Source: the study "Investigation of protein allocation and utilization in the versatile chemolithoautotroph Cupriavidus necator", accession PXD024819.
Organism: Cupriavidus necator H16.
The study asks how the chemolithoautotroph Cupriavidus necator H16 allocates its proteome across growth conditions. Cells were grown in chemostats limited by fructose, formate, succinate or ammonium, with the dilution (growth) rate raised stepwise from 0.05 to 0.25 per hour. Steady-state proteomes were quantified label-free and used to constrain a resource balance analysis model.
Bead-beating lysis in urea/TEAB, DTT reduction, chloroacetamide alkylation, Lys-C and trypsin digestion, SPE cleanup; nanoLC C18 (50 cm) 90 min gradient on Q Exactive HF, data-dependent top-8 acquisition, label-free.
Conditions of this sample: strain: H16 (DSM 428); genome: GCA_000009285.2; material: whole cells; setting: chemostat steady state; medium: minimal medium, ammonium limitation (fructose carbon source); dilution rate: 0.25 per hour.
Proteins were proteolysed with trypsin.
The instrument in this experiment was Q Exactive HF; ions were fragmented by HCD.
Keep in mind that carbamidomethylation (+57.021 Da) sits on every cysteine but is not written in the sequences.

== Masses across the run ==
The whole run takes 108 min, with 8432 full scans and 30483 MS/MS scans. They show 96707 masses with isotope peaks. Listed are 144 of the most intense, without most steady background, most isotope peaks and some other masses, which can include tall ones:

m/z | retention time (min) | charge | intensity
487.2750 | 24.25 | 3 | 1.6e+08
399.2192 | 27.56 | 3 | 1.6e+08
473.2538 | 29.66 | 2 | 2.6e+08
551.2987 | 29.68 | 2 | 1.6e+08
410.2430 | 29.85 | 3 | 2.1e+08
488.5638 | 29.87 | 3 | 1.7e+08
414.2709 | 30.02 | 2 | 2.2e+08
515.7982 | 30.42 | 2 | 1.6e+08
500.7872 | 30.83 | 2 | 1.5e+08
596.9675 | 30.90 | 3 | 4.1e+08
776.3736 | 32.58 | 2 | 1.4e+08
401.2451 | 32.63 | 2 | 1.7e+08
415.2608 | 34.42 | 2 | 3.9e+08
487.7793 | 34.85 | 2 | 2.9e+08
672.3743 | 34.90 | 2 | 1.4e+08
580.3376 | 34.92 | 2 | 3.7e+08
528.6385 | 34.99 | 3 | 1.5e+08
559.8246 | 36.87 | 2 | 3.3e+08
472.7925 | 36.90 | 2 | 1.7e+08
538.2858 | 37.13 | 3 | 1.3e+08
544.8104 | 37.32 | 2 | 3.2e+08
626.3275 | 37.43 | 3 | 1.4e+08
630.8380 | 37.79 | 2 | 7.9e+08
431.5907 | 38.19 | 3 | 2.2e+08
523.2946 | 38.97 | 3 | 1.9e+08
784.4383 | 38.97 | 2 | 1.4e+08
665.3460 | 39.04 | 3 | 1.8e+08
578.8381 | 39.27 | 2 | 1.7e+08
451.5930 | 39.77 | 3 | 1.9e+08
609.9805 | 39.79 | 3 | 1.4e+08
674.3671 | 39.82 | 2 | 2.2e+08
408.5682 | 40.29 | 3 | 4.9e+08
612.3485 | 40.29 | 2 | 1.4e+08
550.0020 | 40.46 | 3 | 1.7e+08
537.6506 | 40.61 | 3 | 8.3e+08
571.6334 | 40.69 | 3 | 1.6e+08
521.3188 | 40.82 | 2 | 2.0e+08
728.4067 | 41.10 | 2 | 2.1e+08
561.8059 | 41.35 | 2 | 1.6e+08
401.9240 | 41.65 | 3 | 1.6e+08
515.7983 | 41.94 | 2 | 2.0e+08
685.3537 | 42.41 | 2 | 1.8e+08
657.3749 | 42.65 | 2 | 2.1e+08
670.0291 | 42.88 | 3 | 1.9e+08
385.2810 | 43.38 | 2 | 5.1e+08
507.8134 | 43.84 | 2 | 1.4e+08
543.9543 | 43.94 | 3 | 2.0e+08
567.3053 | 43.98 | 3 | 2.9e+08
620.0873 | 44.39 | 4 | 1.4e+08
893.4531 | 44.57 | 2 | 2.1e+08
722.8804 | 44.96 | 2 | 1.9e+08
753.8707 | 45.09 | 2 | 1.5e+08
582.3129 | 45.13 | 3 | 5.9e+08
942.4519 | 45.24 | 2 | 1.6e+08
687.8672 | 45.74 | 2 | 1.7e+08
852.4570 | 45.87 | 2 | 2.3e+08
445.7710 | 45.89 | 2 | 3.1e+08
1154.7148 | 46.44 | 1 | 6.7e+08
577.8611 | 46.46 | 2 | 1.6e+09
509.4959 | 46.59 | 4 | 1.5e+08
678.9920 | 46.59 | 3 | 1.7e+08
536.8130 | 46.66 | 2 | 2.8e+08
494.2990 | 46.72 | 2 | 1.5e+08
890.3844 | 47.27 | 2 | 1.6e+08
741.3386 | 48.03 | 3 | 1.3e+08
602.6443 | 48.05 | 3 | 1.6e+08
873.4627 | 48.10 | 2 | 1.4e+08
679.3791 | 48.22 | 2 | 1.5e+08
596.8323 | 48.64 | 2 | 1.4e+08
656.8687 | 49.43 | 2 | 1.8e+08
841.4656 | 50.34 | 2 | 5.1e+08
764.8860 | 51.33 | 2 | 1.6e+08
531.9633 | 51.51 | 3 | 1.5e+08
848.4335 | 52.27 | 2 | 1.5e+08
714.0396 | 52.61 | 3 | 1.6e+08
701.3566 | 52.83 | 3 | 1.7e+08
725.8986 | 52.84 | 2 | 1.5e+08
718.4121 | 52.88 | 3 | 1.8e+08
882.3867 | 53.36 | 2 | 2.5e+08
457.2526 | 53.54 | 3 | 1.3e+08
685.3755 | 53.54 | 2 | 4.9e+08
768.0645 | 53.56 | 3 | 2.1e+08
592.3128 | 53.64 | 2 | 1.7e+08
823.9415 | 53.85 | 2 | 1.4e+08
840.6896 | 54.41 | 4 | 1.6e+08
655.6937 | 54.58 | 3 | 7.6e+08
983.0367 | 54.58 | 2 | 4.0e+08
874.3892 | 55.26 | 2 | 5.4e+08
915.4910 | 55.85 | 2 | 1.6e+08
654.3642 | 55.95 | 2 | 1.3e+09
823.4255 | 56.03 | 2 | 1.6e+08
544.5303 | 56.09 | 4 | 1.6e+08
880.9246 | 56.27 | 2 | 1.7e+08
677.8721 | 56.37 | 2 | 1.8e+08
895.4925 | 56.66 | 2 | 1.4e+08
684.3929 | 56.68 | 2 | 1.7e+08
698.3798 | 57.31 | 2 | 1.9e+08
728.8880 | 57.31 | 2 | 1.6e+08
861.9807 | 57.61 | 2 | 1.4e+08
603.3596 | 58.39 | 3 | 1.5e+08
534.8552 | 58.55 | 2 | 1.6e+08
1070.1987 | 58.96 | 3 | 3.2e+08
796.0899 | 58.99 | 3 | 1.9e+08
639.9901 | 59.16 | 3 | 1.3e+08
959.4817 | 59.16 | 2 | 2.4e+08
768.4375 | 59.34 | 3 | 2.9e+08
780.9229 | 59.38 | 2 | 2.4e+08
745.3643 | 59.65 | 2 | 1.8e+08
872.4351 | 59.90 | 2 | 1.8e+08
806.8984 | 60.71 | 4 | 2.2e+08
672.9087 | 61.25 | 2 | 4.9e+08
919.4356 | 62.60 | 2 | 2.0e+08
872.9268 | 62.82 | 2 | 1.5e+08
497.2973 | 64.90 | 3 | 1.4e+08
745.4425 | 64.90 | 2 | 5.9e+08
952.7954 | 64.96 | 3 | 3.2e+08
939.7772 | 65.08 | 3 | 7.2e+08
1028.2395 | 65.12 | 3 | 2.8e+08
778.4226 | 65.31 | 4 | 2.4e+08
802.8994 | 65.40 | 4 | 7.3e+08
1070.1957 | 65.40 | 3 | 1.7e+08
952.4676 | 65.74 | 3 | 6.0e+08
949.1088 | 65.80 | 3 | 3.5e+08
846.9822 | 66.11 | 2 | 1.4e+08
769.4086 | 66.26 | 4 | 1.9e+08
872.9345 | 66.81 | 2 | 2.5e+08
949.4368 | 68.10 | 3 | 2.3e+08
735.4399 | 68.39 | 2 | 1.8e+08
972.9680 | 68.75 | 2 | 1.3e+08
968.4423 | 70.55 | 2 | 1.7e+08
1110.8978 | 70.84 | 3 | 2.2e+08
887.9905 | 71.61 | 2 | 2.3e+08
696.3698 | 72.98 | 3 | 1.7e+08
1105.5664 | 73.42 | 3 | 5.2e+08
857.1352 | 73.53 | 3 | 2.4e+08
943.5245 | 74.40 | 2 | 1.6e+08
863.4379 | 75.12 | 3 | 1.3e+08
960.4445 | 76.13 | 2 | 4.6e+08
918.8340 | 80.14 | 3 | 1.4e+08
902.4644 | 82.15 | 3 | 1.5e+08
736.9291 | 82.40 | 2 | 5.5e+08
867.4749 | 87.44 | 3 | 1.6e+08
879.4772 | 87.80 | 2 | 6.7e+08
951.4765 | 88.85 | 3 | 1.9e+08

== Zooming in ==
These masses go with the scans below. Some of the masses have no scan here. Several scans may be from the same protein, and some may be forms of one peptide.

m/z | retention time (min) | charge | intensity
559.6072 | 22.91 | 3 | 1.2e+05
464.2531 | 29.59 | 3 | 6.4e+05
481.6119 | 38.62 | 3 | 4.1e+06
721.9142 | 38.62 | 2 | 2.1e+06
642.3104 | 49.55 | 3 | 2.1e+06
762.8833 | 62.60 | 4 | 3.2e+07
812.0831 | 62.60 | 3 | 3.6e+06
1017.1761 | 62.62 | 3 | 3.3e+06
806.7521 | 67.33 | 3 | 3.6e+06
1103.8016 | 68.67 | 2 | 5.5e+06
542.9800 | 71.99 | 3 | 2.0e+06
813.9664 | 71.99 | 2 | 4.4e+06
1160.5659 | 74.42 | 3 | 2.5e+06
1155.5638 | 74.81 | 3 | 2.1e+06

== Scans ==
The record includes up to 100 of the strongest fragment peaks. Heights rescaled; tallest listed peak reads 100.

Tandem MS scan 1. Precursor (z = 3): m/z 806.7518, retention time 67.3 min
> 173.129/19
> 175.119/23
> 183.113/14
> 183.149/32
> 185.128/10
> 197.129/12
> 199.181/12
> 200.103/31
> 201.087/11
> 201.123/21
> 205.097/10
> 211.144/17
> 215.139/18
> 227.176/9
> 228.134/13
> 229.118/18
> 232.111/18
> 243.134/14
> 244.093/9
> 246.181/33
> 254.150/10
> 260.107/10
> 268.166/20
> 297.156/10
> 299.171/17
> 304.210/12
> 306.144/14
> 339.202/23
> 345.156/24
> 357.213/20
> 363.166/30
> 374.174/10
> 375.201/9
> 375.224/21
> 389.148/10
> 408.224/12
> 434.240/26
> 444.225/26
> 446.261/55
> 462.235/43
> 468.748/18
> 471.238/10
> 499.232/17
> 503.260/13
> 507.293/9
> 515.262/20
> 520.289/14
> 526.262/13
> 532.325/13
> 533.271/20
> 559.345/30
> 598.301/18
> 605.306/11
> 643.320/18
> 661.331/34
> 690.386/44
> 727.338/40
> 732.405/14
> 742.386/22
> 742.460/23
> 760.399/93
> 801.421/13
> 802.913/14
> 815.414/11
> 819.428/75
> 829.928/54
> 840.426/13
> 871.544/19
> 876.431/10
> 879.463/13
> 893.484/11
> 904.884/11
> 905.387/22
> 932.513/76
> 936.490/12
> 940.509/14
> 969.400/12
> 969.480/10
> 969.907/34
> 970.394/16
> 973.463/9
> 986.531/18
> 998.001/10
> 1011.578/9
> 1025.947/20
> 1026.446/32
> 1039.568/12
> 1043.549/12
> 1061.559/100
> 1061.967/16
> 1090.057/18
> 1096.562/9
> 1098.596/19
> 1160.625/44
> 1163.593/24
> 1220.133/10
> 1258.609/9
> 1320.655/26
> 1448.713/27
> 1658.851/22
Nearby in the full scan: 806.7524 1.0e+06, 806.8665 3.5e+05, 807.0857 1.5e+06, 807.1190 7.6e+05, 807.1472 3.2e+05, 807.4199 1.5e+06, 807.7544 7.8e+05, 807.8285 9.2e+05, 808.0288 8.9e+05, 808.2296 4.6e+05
Fragment matches:
| m/z | ion |
|---|---|
| 246.181 | y2 +VK |
| 375.224 | y3 +E |
| 446.261 | y4 +A |
| 559.345 | y5 +I |
| 690.386 | y6 +M |
| 819.428 | y7 +E |
| 932.513 | y8 +I |
| 1061.559 | y9 +E |
| 1160.625 | y10 +V |
| 1320.655 | y11 +C |
| 1448.713 | y13 +GA |
| 1658.851 | y15 +PL |
| 829.928 | y15^2 |
| 879.463 | y16^2 +V |
| 306.144 | b3 +SAF |
| 363.166 | b4 +G |
| 462.235 | b5 +V |
| 533.271 | b6 +A |
| 661.331 | b7 +Q |
| 760.399 | b8 +V |
| 1098.596 | b12 |
| 357.213 | y3-H2O |
| 801.421 | y7-H2O |
| 1043.549 | y9-H2O |
| 345.156 | b4-H2O |
| 444.225 | b5-H2O |
| 515.262 | b6-H2O |
| 643.320 | b7-H2O |
| 742.386 | b8-H2O |
| 840.426 | b9-NH3 |
| 434.240 | a5 |
| 732.405 | a8 |
| 183.149 | PL-CO internal |
| 185.128 | IA internal |
| 197.129 | VP internal |
| 200.103 | AQ internal |
| 201.087 | AE internal |
| 201.123 | VE-CO internal |
| 205.097 | FG internal |
| 211.144 | PL internal |
| 215.139 | EI-CO internal |
| 228.134 | QV internal |
| 229.118 | VE internal |
| 232.111 | CV-CO internal |
| 243.134 | EI internal |
| 260.107 | CV internal |
| 268.166 | PLG internal |
| 299.171 | VAQ internal |
| 339.202 | PLGA internal |
| 374.174 | IEM internal |
| 375.201 | AFGV internal |
| 389.148 | CVE internal |
| 499.232 | PLGAC internal |
| 598.301 | PLGACV internal |
Putative peptide: SAFGVAQVPLGACVEIEMIAEVK (near certain)

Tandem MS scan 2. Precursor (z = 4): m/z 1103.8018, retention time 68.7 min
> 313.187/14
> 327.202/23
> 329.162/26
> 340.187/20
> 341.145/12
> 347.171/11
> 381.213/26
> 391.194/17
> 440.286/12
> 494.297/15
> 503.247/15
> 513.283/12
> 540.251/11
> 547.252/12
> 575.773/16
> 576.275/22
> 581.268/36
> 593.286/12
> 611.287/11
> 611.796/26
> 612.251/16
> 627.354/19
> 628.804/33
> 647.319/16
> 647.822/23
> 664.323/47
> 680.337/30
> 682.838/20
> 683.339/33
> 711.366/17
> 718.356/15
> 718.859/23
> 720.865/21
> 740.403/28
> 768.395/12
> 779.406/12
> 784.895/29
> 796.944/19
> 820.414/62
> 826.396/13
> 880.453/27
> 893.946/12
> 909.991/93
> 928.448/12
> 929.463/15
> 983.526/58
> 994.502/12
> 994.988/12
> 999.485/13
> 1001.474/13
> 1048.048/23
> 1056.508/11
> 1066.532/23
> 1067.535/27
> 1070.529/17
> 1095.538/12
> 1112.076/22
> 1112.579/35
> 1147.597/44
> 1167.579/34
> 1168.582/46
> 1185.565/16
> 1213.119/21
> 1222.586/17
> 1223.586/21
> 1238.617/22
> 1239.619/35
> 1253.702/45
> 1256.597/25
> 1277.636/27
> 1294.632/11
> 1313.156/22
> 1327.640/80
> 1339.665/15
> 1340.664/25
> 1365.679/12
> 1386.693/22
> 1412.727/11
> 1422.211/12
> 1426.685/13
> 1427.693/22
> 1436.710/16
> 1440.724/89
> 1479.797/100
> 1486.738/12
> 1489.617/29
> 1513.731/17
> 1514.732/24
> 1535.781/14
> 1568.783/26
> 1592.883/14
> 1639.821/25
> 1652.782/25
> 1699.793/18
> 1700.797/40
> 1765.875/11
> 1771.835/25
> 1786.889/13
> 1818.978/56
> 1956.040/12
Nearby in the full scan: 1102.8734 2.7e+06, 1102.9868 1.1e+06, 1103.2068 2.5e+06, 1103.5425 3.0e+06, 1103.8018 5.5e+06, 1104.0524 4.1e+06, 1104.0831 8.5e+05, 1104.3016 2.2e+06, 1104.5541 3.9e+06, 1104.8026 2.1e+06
Fragment matches:
| m/z | ion |
|---|---|
| 381.213 | y3 +YAK |
| 494.297 | y4 +L |
| 1253.702 | y11 |
| 627.354 | y11^2 |
| 1479.797 | y13 +PE |
| 740.403 | y13^2 |
| 1592.883 | y14 +L |
| 796.944 | y14^2 |
| 1818.978 | y16 +PE |
| 909.991 | y16^2 |
| 983.526 | y17^2 +F |
| 1048.048 | y18^2 +E |
| 1112.076 | y19^2 +Q |
| 1147.597 | y20^2 +A |
| 1213.119 | y21^2 +M |
| 1277.636 | y22^2 +E |
| 1313.156 | y23^2 +A |
| 1386.693 | y24^2 +F |
| 1422.211 | y25^2 +A |
| 329.162 | b3 +AWA |
| 513.283 | b5 +LA |
| 1070.529 | b10 |
| 1185.565 | b11 +D |
| 593.286 | b11^2 |
| 1256.597 | b12 +A |
| 628.804 | b12^2 |
| 1327.640 | b13 +A |
| 664.323 | b13^2 |
| 1440.724 | b14 +I |
| 720.865 | b14^2 |
| 1568.783 | b15 +Q |
| 784.895 | b15^2 |
| 1639.821 | b16 +A |
| 820.414 | b16^2 |
| 1786.889 | b17 +F |
| 893.946 | b17^2 |
| 929.463 | b18^2 +A |
| 1223.586 | b23^2 |
| 1412.727 | a14 |
| 313.187 | LAQ internal |
| 340.187 | PEL internal |
| 347.171 | QAF internal |
| 1112.579 | y19^2 iso1 |
Putative peptide: AWALAQSGREDAAIQAFAEMAQEFPELPEPHNNLALLYAK at M+1 (near certain)

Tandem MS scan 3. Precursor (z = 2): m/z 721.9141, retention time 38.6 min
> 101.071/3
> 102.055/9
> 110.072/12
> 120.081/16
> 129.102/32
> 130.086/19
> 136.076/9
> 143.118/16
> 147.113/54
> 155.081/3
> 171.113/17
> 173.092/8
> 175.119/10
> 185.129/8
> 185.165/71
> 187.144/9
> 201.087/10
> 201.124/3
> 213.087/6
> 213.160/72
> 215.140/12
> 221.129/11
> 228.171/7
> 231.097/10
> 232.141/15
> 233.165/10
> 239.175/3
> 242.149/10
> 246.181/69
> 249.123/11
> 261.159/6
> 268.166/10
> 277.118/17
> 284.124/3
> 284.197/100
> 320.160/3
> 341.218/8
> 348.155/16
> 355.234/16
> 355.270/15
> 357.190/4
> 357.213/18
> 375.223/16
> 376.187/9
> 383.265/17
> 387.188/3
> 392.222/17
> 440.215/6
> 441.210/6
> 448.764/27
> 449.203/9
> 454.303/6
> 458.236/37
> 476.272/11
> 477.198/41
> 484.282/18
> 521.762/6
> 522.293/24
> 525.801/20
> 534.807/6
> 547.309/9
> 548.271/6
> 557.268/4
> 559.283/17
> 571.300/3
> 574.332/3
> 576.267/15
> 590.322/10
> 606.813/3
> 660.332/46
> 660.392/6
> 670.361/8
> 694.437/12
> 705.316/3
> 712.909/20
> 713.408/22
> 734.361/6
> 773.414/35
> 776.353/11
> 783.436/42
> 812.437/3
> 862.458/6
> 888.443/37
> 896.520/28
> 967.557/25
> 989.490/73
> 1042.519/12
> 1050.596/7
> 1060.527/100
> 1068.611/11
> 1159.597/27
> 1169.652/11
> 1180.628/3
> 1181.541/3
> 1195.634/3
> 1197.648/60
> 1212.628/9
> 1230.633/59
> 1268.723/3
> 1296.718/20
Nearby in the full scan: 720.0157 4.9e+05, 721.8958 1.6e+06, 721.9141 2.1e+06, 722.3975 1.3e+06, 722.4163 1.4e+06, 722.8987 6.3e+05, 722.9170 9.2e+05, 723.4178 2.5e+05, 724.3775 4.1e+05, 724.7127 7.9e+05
Fragment matches:
| m/z | ion |
|---|---|
| 147.113 | y1 +K |
| 246.181 | y2 +V |
| 375.223 | y3 +E |
| 476.272 | y4 +T |
| 547.309 | y5 +A |
| 660.392 | y6 +L |
| 357.190 | b3 +RAE |
| 557.268 | b5 +AE |
| 783.436 | b7 +LL |
| 392.222 | b7^2 |
| 896.520 | b8 +L |
| 448.764 | b8^2 |
| 967.557 | b9 +A |
| 484.282 | b9^2 |
| 1068.611 | b10 +T |
| 534.807 | b10^2 |
| 1197.648 | b11 +E |
| 1296.718 | b12 +V |
| 129.102 | y1-H2O |
| 130.086 | y1-NH3 |
| 228.171 | y2-H2O |
| 357.213 | y3-H2O |
| 1050.596 | b10-H2O |
| 525.801 | b10-H2O^2 |
| 1180.628 | b11-NH3 |
| 590.322 | b11-H2O^2 |
| 1169.652 | a11 |
| 1268.723 | a12 |
| 712.909 | precursor-H2O^2 |
| 713.408 | precursor-NH3^2 |
| 102.055 | imm(E) |
Putative peptide: RAEAELLLATEVK (near certain)

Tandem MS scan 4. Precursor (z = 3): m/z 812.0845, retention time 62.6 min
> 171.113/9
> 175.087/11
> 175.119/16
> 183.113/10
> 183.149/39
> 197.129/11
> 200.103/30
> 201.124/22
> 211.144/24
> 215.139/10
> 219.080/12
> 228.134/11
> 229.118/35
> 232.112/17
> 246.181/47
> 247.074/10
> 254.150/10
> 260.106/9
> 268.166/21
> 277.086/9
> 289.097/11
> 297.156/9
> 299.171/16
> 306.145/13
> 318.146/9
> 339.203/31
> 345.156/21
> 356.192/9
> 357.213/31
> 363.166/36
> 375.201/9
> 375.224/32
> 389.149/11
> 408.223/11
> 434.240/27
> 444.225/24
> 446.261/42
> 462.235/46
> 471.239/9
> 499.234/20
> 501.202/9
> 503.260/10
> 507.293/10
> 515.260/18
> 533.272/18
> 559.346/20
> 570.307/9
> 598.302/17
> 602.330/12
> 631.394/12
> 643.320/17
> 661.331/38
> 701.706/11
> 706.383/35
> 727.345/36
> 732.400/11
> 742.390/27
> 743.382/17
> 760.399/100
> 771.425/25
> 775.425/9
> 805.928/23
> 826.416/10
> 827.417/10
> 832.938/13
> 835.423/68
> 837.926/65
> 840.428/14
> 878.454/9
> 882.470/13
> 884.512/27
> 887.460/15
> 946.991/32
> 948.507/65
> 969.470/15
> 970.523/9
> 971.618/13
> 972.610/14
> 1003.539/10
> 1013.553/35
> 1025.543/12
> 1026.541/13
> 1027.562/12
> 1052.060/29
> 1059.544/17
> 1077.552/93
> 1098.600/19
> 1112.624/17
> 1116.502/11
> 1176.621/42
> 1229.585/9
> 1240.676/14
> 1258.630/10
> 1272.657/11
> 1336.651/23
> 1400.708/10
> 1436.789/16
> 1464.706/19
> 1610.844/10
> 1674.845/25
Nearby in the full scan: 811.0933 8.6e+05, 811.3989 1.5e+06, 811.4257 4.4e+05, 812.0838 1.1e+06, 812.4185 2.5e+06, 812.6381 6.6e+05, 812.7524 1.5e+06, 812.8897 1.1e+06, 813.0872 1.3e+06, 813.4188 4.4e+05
Relative to scan 1, the neutral mass is about 16.00 Da heavier. Recurring here: scan 1's b6, b7, b8, b12, y2, y3, y4 and y5. Moved by the same mass: scan 1's y6 to 706.383, y7 to 835.423, y8 to 948.507, y9 to 1077.552, y10 to 1176.621.
Fragment matches:
| m/z | ion |
|---|---|
| 246.181 | y2 +VK |
| 375.224 | y3 +E |
| 446.261 | y4 +A |
| 559.346 | y5 +I |
| 706.383 | y6 +M[+15.9949] |
| 835.423 | y7 +E |
| 948.507 | y8 +I |
| 1077.552 | y9 +E |
| 1176.621 | y10 +V |
| 1336.651 | y11 +C |
| 1464.706 | y13 +GA |
| 1674.845 | y15 +PL |
| 837.926 | y15^2 |
| 887.460 | y16^2 +V |
| 306.145 | b3 +SAF |
| 363.166 | b4 +G |
| 462.235 | b5 +V |
| 533.272 | b6 +A |
| 661.331 | b7 +Q |
| 760.399 | b8 +V |
| 1027.562 | b11 +PLG |
| 1098.600 | b12 +A |
| 1258.630 | b13 +C |
| 357.213 | y3-H2O |
| 771.425 | y7-CH4SO |
| 884.512 | y8-CH4SO |
| 1013.553 | y9-CH4SO |
| 1059.544 | y9-H2O |
| 1112.624 | y10-CH4SO |
| 1272.657 | y11-CH4SO |
| 1400.708 | y13-CH4SO |
| 1610.844 | y15-CH4SO |
| 805.928 | y15-CH4SO^2 |
| 878.454 | y16-H2O^2 |
| 345.156 | b4-H2O |
| 444.225 | b5-H2O |
| 515.260 | b6-H2O |
| 643.320 | b7-H2O |
| 742.390 | b8-H2O |
| 840.428 | b9-NH3 |
| 434.240 | a5 |
| 732.400 | a8 |
| 171.113 | VA internal |
| 183.149 | PL-CO internal |
| 197.129 | VP internal |
| 200.103 | AQ internal |
| 201.124 | VE-CO internal |
| 211.144 | PL internal |
| 228.134 | QV internal |
| 229.118 | VE internal |
| 232.112 | CV-CO internal |
| 260.106 | CV internal |
| 268.166 | PLG internal |
| 277.086 | EM[+15.9949] internal |
| 289.097 | GAC internal |
| 299.171 | VAQ internal |
| 339.203 | PLGA internal |
| 356.192 | GVAQ internal |
| 375.201 | AFGV internal |
| 389.149 | CVE internal |
| 499.234 | PLGAC internal |
| 598.302 | PLGACV internal |
Putative peptide: SAFGVAQVPLGACVEIEM[+15.9949]IAEVK (near certain)

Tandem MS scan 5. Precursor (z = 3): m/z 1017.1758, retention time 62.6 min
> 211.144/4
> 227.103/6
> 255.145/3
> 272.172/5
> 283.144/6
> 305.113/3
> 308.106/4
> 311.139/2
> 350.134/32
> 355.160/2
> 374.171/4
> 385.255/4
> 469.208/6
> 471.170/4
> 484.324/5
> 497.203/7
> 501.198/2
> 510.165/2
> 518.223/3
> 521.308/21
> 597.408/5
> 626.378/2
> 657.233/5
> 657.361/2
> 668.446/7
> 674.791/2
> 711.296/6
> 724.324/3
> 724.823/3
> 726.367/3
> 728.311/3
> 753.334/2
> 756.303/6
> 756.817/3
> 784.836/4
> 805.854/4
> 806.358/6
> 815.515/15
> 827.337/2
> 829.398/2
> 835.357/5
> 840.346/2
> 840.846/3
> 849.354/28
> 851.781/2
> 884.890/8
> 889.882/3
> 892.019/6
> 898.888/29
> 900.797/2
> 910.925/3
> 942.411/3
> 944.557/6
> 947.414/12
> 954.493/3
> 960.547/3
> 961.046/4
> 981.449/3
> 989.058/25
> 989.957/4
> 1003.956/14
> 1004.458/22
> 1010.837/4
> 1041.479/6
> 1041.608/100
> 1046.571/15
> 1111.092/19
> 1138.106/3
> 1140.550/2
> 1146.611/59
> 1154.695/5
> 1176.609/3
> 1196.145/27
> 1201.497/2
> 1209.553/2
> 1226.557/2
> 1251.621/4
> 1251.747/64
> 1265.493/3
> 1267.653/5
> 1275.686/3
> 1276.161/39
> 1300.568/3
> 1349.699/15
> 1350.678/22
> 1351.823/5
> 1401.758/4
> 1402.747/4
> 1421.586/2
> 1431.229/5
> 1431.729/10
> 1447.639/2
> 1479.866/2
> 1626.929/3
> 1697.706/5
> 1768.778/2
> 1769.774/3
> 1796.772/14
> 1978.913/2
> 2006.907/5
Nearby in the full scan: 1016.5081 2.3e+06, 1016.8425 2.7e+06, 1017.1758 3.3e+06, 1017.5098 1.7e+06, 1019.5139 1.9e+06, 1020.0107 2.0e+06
Fragment matches:
| m/z | ion |
|---|---|
| 272.172 | y2 +PR |
| 385.255 | y3 +L |
| 484.324 | y4 +V |
| 597.408 | y5 +L |
| 668.446 | y6 +A |
| 815.515 | y7 +F |
| 944.557 | y8 +E |
| 1041.608 | y9 +P |
| 521.308 | y9^2 |
| 1154.695 | y10 +I |
| 1251.747 | y11 +P |
| 626.378 | y11^2 |
| 1479.866 | y13 +EV |
| 1626.929 | y14 +F |
| 892.019 | y15^2 +R |
| 960.547 | y16^2 +H |
| 989.058 | y17^2 +G |
| 1046.571 | y18^2 +D |
| 1111.092 | y19^2 +E |
| 1146.611 | y20^2 +A |
| 1196.145 | y21^2 +V |
| 1276.161 | y22^2 +C |
| 1349.699 | y23^2 +F |
| 1431.229 | y24^2 +Y |
| 954.493 | y24^3 |
| 350.134 | b3 +GEY |
| 497.203 | b4 +F |
| 657.233 | b5 +C |
| 756.303 | b6 +V |
| 827.337 | b7 +A |
| 1265.493 | b11 |
| 1421.586 | b12 +R |
| 711.296 | b12^2 |
| 784.836 | b13^2 +F |
| 1697.706 | b14 +E |
| 849.354 | b14^2 |
| 1796.772 | b15 +V |
| 898.888 | b15^2 |
| 947.414 | b16^2 +P |
| 2006.907 | b17 +I |
| 1003.956 | b17^2 |
| 255.145 | y2-NH3 |
| 1138.106 | y20-NH3^2 |
| 1267.653 | y22-NH3^2 |
| 840.346 | b14-H2O^2 |
| 840.846 | b14-NH3^2 |
| 889.882 | b15-H2O^2 |
| 469.208 | a4 |
| 728.311 | a6 |
| 1768.778 | a15 |
| 1978.913 | a17 |
| 1010.837 | precursor-NH3^3 |
| 211.144 | PI internal |
| 227.103 | PE internal |
| 283.144 | YF-CO internal |
| 308.106 | FC internal |
| 311.139 | YF internal |
| 374.171 | PEF internal |
| 471.170 | YFC internal |
| 657.361 | PEFALV internal |
| 961.046 | y16^2 iso1 |
| 1004.458 | b17^2 iso1 |
| 1431.729 | y24^2 iso1 |
| 1769.774 | a15 iso1 |
Putative peptide: GEYFCVAEDGHRFEVPIPEFALVLPR at M+2 (near certain)

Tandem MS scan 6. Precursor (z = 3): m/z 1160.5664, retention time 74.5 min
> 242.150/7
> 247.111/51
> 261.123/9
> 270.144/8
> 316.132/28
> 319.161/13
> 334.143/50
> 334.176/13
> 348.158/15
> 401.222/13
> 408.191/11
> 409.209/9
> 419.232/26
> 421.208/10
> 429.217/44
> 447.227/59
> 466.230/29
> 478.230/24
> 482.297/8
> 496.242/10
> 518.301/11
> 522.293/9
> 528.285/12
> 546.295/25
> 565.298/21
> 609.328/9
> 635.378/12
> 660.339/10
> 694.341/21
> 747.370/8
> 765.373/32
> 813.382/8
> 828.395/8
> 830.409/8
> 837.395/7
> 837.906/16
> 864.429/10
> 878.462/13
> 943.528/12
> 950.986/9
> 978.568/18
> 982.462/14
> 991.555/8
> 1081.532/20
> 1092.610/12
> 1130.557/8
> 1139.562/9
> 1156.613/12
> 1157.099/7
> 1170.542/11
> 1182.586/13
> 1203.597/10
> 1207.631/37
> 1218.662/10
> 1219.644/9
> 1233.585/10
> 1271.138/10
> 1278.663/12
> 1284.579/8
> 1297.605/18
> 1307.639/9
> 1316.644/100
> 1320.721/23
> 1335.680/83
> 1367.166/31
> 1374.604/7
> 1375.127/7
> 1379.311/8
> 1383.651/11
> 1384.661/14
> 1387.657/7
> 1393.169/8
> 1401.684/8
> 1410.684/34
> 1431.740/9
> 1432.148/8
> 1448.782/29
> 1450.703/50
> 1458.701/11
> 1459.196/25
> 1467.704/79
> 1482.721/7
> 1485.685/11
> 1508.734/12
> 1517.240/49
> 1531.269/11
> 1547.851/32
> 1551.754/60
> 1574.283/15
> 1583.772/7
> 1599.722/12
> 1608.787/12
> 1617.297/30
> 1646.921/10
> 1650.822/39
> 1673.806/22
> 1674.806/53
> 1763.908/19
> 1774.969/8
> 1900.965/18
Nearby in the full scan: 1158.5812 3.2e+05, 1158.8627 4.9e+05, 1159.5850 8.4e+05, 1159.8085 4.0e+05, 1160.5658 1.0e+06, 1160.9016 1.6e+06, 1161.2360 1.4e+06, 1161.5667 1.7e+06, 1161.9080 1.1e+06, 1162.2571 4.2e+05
Fragment matches:
| m/z | ion |
|---|---|
| 319.161 | y3 +GDK |
| 466.230 | y4 +F |
| 565.298 | y5 +V |
| 694.341 | y6 +E |
| 765.373 | y7 +A |
| 878.462 | y8 +L |
| 991.555 | y9 +L |
| 1207.631 | y11 +SE |
| 1278.663 | y12 +A |
| 1335.680 | y13 +G |
| 1450.703 | y14 +N[+0.9840] |
| 1551.754 | y15 +T |
| 1650.822 | y16 +V |
| 1763.908 | y17 +L |
| 1900.965 | y18 +H |
| 950.986 | y18^2 |
| 1203.597 | y22^2 |
| 1316.644 | y24^2 +PE |
| 1367.166 | y25^2 +T |
| 1410.684 | y26^2 +S |
| 1467.704 | y27^2 +N |
| 1517.240 | y28^2 +V |
| 1617.297 | y30^2 +SL |
| 247.111 | b2 +VM[+15.9949] |
| 334.143 | b3 +S |
| 447.227 | b4 +L |
| 546.295 | b5 +V |
| 660.339 | b6 +N |
| 747.370 | b7 +S |
| 1307.639 | y24-H2O^2 |
| 1401.684 | y26-H2O^2 |
| 1458.701 | y27-H2O^2 |
| 1459.196 | y27-NH3^2 |
| 1508.734 | y28-NH3^2 |
| 1608.787 | y30-NH3^2 |
| 270.144 | b3-CH4SO |
| 316.132 | b3-H2O |
| 429.217 | b4-H2O |
| 482.297 | b5-CH4SO |
| 528.285 | b5-H2O |
| 830.409 | b8-H2O |
| 419.232 | a4 |
| 518.301 | a5 |
| 348.158 | M[+15.9949]SL internal |
Putative peptide: VM[+15.9949]SLVNSTPEFTEQHLVTN[+0.9840]GASELLAEVFGDK (near certain)

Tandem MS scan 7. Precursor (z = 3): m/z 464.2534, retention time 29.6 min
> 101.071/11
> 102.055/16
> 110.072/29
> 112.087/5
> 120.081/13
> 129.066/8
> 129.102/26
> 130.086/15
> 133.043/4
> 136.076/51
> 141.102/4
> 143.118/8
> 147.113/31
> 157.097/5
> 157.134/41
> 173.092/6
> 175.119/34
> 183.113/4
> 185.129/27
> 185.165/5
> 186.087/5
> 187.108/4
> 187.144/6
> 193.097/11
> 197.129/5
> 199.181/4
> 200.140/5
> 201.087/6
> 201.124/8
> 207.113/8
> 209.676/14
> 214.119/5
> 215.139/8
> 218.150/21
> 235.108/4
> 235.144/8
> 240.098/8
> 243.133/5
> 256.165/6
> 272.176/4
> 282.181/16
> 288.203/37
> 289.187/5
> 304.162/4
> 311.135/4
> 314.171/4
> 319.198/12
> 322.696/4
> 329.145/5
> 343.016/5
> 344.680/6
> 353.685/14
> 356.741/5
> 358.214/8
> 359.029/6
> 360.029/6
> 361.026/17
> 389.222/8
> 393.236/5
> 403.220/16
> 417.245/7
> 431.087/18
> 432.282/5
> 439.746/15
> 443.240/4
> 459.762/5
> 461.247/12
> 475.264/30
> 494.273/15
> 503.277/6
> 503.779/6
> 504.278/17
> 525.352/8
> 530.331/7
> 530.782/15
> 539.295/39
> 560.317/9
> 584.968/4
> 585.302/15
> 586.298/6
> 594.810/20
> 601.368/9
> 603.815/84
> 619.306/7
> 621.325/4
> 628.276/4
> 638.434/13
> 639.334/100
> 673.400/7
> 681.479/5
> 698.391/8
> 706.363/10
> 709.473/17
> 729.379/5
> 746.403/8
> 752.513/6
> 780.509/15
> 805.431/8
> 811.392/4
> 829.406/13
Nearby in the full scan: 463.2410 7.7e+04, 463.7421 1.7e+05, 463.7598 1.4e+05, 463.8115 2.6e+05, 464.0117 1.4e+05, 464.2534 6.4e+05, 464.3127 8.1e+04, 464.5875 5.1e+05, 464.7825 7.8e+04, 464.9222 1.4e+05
Fragment matches:
| m/z | ion |
|---|---|
| 175.119 | y1 +R |
| 322.696 | y5^2 |
| 358.214 | y6^2 +A |
| 439.746 | y7^2 +Y |
| 475.264 | y8^2 +A |
| 539.295 | y9^2 +Q |
| 603.815 | y10^2 +E |
| 639.334 | y11^2 +A |
| 185.129 | b2 +LA |
| 314.171 | b3 +E |
| 698.391 | y6-NH3 |
| 530.782 | y9-NH3^2 |
| 594.810 | y10-H2O^2 |
| 157.134 | a2 |
| 311.135 | AEQ-H2O internal |
| 329.145 | AEQ internal |
| 101.071 | imm(Q) |
| 102.055 | imm(E) |
| 112.087 | imm(R-NH3) |
| 136.076 | imm(Y) |
Putative peptide: LAEQAYAEALRR (near certain)
Further peaks fit a co-eluting peptide: VRHPSEVLSVGQEITAK, 4+, precursor 463.26. Ions: y1 147.113, y2 218.150, y3 319.198, b3 393.236, y4 432.282, b6 706.363, y7 746.403, b7 805.431

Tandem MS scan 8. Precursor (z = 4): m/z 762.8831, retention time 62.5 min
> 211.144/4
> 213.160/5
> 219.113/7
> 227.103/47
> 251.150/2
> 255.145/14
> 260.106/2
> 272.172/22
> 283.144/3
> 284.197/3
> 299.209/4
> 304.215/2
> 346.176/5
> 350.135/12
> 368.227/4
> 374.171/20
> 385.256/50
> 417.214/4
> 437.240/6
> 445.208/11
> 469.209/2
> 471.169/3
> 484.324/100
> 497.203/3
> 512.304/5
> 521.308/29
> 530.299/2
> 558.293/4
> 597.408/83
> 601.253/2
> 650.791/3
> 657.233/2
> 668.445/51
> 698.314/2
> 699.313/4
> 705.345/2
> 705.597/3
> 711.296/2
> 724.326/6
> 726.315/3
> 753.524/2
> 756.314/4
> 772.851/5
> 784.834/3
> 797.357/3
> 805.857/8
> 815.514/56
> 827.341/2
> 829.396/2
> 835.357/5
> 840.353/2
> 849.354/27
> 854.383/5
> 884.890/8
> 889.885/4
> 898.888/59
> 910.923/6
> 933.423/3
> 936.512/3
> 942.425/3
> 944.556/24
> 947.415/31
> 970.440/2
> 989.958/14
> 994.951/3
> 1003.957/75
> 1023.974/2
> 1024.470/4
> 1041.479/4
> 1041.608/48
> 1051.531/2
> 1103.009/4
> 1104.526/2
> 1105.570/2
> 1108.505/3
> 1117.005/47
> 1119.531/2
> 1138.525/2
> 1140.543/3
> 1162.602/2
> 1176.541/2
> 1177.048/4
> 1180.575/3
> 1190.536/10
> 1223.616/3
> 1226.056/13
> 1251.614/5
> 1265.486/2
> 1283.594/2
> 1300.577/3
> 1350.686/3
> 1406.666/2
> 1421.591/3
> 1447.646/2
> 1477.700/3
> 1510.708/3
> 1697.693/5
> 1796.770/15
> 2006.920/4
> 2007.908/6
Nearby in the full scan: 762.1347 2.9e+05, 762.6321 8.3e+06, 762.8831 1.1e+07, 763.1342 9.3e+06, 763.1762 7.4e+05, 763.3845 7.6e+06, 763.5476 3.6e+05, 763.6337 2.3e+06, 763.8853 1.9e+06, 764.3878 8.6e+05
Fragment matches:
| m/z | ion |
|---|---|
| 272.172 | y2 +PR |
| 385.256 | y3 +L |
| 484.324 | y4 +V |
| 597.408 | y5 +L |
| 299.209 | y5^2 |
| 668.445 | y6 +A |
| 815.514 | y7 +F |
| 944.556 | y8 +E |
| 1041.608 | y9 +P |
| 521.308 | y9^2 |
| 350.135 | b3 +GEY |
| 497.203 | b4 +F |
| 657.233 | b5 +C |
| 827.341 | b7 +VA |
| 1265.486 | b11 |
| 1421.591 | b12 +R |
| 711.296 | b12^2 |
| 784.834 | b13^2 +F |
| 1697.693 | b14 +E |
| 849.354 | b14^2 |
| 1796.770 | b15 +V |
| 898.888 | b15^2 |
| 947.415 | b16^2 +P |
| 2006.920 | b17 +I |
| 1003.957 | b17^2 |
| 1117.005 | b19^2 +PE |
| 1190.536 | b20^2 +F |
| 1226.056 | b21^2 +A |
| 255.145 | y2-NH3 |
| 368.227 | y3-NH3 |
| 512.304 | y9-H2O^2 |
| 840.353 | b14-H2O^2 |
| 889.885 | b15-H2O^2 |
| 994.951 | b17-H2O^2 |
| 469.209 | a4 |
| 211.144 | PI internal |
| 213.160 | LV internal |
| 219.113 | FA internal |
| 227.103 | PE internal |
| 260.106 | CV internal |
| 284.197 | ALV internal |
| 374.171 | PEF internal |
| 437.240 | PIPE internal |
| 445.208 | PEFA internal |
| 471.169 | YFC internal |
| 558.293 | PEFAL internal |
| 2007.908 | b17 iso1 |
Putative peptide: GEYFCVAEDGHRFEVPIPEFALVLPR at M+1 (near certain)

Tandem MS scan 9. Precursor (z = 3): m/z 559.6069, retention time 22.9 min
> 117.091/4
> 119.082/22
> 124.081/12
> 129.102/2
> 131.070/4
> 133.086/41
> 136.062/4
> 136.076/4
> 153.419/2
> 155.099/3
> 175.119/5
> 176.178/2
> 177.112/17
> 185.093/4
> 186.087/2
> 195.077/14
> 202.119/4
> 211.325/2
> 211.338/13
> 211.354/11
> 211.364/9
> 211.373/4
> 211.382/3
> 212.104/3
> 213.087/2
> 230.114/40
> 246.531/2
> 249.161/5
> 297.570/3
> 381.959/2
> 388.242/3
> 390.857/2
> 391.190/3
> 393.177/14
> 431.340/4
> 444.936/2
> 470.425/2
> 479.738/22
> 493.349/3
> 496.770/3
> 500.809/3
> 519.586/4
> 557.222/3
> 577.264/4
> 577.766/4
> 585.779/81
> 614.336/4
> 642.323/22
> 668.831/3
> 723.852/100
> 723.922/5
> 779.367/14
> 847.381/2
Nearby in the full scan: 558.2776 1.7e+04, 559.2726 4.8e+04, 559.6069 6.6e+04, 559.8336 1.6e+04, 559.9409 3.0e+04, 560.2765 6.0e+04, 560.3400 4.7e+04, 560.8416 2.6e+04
Fragment matches:
| m/z | ion |
|---|---|
| 175.119 | y1 +R |
| 388.242 | y3 +RG |
| 614.336 | y5 +PE |
| 479.738 | y8^2 +QSE |
| 585.779 | y10^2 +PD |
| 642.323 | y11^2 +L |
| 723.852 | y12^2 +Y |
| 230.114 | b2 +TQ |
| 393.177 | b3 +Y |
| 577.264 | y10-NH3^2 |
| 779.367 | y13-NH3^2 |
| 212.104 | b2-H2O |
| 213.087 | b2-NH3 |
| 202.119 | a2 |
| 557.222 | PDQSE internal |
| 136.076 | imm(Y) |
| 577.766 | y10-NH3^2 iso1 |
Putative peptide: TQYLPDQSEPERGR at M+1 (near certain)

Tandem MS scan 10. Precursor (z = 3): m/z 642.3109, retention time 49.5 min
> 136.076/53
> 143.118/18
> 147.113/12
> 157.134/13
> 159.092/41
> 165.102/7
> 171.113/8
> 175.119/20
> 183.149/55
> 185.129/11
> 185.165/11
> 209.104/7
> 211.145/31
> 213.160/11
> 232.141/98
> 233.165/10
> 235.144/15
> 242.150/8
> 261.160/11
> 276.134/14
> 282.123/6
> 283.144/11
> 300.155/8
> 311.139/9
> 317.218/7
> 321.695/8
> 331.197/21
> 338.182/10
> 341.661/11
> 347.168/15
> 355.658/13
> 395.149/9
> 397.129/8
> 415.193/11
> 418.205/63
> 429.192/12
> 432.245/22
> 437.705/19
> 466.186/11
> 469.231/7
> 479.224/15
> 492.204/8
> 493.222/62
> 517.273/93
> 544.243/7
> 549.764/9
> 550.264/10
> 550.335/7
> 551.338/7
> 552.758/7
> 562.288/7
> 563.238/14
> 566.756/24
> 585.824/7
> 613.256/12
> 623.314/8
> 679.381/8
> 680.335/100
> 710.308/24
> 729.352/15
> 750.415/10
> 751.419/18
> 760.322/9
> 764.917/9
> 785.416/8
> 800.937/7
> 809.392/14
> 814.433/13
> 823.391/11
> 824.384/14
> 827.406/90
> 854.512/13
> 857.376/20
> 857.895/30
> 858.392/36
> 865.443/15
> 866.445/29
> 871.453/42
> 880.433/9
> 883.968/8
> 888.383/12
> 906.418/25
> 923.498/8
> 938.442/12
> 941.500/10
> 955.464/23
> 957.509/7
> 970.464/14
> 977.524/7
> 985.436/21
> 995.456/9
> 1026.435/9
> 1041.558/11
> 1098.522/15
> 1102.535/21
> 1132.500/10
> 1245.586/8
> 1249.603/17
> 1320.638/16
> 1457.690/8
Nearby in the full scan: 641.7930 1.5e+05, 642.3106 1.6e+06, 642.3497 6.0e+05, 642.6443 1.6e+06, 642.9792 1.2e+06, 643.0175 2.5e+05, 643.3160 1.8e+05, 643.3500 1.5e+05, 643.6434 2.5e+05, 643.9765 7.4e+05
Fragment matches:
| m/z | ion |
|---|---|
| 175.119 | y1 +R |
| 232.141 | y2 +G |
| 347.168 | y3 +D |
| 418.205 | y4 +A |
| 517.273 | y5 +V |
| 680.335 | y6 +Y |
| 827.406 | y7 +F |
| 955.464 | y8 +Q |
| 1102.535 | y9 +F |
| 1249.603 | y10 +F |
| 1320.638 | y11 +A |
| 1457.690 | y12 +H |
| 729.352 | y12^2 |
| 857.895 | y14^2 +PC |
| 906.418 | y15^2 +P |
| 211.145 | b2 +LP |
| 823.391 | b7 |
| 970.464 | b8 +F |
| 1098.522 | b9 +Q |
| 549.764 | b9^2 |
| 1245.586 | b10 +F |
| 809.392 | y7-H2O |
| 938.442 | y8-NH3 |
| 469.231 | y8-H2O^2 |
| 183.149 | a2 |
| 143.118 | VA-CO internal |
| 171.113 | VA internal |
| 209.104 | HA internal |
| 276.134 | FQ internal |
| 283.144 | FY-CO internal |
| 311.139 | FY internal |
| 395.149 | PCH internal |
| 466.186 | PCHA internal |
| 492.204 | PPCH internal |
| 563.238 | PPCHA internal |
| 613.256 | PCHAF internal |
| 710.308 | PPCHAF internal |
| 760.322 | PCHAFF internal |
| 136.076 | imm(Y) |
| 550.264 | b9^2 iso1 |
| 858.392 | y14^2 iso1 |
Putative peptide: LPPCHAFFQFYVADGR (near certain)

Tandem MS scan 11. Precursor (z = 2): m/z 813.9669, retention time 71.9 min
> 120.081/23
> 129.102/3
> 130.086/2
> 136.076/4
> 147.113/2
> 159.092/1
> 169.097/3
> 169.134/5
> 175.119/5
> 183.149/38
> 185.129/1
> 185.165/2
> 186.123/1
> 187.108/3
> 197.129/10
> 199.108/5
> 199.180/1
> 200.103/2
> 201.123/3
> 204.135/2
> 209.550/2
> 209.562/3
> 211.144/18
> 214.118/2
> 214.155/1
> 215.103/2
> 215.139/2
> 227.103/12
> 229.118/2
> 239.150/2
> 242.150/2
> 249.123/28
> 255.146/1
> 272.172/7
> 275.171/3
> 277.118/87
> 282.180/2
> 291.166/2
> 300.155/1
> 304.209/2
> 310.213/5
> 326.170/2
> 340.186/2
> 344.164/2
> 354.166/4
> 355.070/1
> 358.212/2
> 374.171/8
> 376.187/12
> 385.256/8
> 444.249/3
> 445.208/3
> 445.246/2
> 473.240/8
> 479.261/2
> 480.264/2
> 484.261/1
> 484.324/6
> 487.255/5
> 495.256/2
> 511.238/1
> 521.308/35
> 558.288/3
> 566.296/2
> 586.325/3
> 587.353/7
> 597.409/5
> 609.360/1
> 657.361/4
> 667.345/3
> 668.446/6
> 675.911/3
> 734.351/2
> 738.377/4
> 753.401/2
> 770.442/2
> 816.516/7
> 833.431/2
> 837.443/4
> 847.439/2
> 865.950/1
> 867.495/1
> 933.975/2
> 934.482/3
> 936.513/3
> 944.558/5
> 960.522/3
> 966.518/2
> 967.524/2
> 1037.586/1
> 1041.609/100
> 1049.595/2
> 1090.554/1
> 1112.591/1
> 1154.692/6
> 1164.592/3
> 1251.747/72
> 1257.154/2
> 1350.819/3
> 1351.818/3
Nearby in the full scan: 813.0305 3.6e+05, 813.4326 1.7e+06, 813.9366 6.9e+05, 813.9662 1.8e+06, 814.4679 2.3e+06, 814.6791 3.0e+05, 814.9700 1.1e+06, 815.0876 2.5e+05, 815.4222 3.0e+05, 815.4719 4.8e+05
Fragment matches:
| m/z | ion |
|---|---|
| 175.119 | y1 +R |
| 272.172 | y2 +P |
| 385.256 | y3 +L |
| 484.324 | y4 +V |
| 597.409 | y5 +L |
| 668.446 | y6 +A |
| 944.558 | y8 +EF |
| 1041.609 | y9 +P |
| 521.308 | y9^2 |
| 1154.692 | y10 +I |
| 1251.747 | y11 +P |
| 1350.819 | y12 +V |
| 675.911 | y12^2 |
| 277.118 | b2 +FE |
| 376.187 | b3 +V |
| 473.240 | b4 +P |
| 586.325 | b5 +I |
| 255.146 | y2-NH3 |
| 249.123 | a2 |
| 445.246 | a4 |
| 169.134 | VP-CO internal |
| 183.149 | PI-CO internal |
| 185.129 | AL internal |
| 197.129 | VP internal |
| 199.108 | PE-CO internal |
| 201.123 | EV-CO internal |
| 211.144 | PI internal |
| 227.103 | PE internal |
| 229.118 | EV internal |
| 310.213 | VPI internal |
| 326.170 | EVP internal |
| 340.186 | IPE internal |
| 374.171 | PEF internal |
| 445.208 | PEFA internal |
| 487.255 | IPEF internal |
| 558.288 | PEFAL internal |
| 657.361 | PEFALV internal |
| 120.081 | imm(F) |
| 1351.818 | y12 iso1 |
Putative peptide: FEVPIPEFALVLPR (near certain)

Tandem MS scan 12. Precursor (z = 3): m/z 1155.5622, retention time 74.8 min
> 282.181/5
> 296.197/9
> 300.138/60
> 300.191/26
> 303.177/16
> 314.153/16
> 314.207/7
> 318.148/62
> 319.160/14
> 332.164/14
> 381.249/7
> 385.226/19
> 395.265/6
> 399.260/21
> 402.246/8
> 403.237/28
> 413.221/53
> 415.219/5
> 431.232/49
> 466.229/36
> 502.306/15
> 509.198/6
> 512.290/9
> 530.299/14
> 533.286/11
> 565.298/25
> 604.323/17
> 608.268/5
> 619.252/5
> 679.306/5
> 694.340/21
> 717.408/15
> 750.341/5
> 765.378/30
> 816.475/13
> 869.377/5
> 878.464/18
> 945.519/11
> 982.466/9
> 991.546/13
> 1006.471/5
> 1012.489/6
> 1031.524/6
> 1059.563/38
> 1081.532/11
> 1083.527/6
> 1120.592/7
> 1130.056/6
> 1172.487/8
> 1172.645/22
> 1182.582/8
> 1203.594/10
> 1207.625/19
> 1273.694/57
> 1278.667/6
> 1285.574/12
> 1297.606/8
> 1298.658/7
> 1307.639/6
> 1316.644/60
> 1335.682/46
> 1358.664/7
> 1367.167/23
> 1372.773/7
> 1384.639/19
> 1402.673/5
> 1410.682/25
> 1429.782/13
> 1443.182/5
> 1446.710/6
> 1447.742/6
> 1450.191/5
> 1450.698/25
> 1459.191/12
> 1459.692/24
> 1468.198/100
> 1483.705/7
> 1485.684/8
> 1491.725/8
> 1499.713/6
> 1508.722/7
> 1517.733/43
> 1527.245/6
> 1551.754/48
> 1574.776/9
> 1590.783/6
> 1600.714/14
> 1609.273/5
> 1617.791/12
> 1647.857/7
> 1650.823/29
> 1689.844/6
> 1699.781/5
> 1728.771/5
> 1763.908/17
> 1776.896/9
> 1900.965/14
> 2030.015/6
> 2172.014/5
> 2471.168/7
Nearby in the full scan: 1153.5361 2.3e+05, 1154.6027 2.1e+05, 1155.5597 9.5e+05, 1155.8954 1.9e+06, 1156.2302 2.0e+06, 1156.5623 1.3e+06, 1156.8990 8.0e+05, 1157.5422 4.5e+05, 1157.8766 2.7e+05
Relative to scan 6, this peptide measures about 15.01 Da lighter. The peaks in common include scan 6's y15, y16, y17, y18, y22^2, y24^2, y25^2 and y26^2.
Fragment matches:
| m/z | ion |
|---|---|
| 319.160 | y3 +GDK |
| 466.229 | y4 +F |
| 565.298 | y5 +V |
| 694.340 | y6 +E |
| 765.378 | y7 +A |
| 878.464 | y8 +L |
| 991.546 | y9 +L |
| 1120.592 | y10 +E |
| 1207.625 | y11 +S |
| 1278.667 | y12 +A |
| 1335.682 | y13 +G |
| 1450.698 | y14 +N[+0.9840] |
| 1551.754 | y15 +T |
| 1650.823 | y16 +V |
| 1763.908 | y17 +L |
| 1900.965 | y18 +H |
| 1130.056 | y21^2 +TEQ |
| 1203.594 | y22^2 +F |
| 1316.644 | y24^2 +PE |
| 1367.167 | y25^2 +T |
| 1410.682 | y26^2 +S |
| 1468.198 | y27^2 +N[+0.9840] |
| 1517.733 | y28^2 +V |
| 1617.791 | y30^2 +SL |
| 318.148 | b3 +VMS |
| 431.232 | b4 +L |
| 530.299 | b5 +V |
| 1358.664 | y25-NH3^2 |
| 1459.191 | y27-H2O^2 |
| 1459.692 | y27-NH3^2 |
| 1508.722 | y28-H2O^2 |
| 1609.273 | y30-NH3^2 |
| 300.138 | b3-H2O |
| 413.221 | b4-H2O |
| 512.290 | b5-H2O |
| 1491.725 | b28-NH3^2 |
| 403.237 | a4 |
| 502.306 | a5 |
| 282.181 | SLV-H2O internal |
| 296.197 | LVT-H2O internal |
| 300.191 | SLV internal |
| 314.153 | MSL-H2O internal |
| 314.207 | LVT internal |
| 332.164 | MSL internal |
| 415.219 | SLVN[+0.9840] internal |
Putative peptide: VMSLVN[+0.9840]STPEFTEQHLVTN[+0.9840]GASELLAEVFGDK (near certain)

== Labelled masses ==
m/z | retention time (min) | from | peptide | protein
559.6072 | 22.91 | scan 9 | TQYLPDQSEPERGR at M+1 | apaG
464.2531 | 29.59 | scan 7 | LAEQAYAEALRR | TPR repeat (Q0KCB0)
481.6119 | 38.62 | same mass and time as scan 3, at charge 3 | RAEAELLLATEVK | TPR repeat (Q0KCB0)
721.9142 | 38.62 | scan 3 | RAEAELLLATEVK | TPR repeat (Q0KCB0)
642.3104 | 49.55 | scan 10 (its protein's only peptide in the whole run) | LPPCHAFFQFYVADGR | thyA (rests on one peptide)
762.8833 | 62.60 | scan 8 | GEYFCVAEDGHRFEVPIPEFALVLPR at M+1 | apaG
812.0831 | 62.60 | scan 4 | SAFGVAQVPLGACVEIEM[+15.9949]IAEVK | Putative translation initiation inhibitor (Endoribonuclease), YjgF-family (Q0K8D1)
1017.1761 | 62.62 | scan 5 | GEYFCVAEDGHRFEVPIPEFALVLPR at M+2 | apaG
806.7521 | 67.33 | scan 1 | SAFGVAQVPLGACVEIEMIAEVK | Putative translation initiation inhibitor (Endoribonuclease), YjgF-family (Q0K8D1)
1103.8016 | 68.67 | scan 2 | AWALAQSGREDAAIQAFAEMAQEFPELPEPHNNLALLYAK at M+1 | TPR repeat (Q0KCB0)
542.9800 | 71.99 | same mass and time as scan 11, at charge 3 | FEVPIPEFALVLPR | apaG
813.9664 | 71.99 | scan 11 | FEVPIPEFALVLPR | apaG
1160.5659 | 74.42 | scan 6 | VM[+15.9949]SLVNSTPEFTEQHLVTN[+0.9840]GASELLAEVFGDK | Putative translation initiation inhibitor (Endoribonuclease), YjgF-family (Q0K8D1)
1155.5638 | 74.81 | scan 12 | VMSLVN[+0.9840]STPEFTEQHLVTN[+0.9840]GASELLAEVFGDK | Putative translation initiation inhibitor (Endoribonuclease), YjgF-family (Q0K8D1)

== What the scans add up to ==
- Scans 1, 4, 6 and 12: 2 peptides of Putative translation initiation inhibitor (Endoribonuclease), YjgF-family (H16_A2660, Q0K8D1). These scans cover residues 92-123 and 129-151 of its 153 residues.
- Scans 2, 3 and 7: 3 peptides of TPR repeat (H16_A1220, Q0KCB0). These scans cover residues 102-141, 147-159 and 176-187 of its 236 residues.
- Scans 5, 8, 9 and 11: 3 peptides of Protein ApaG (apaG, Q0K6I6). These scans cover residues 12-25 and 96-121 of its 124 residues.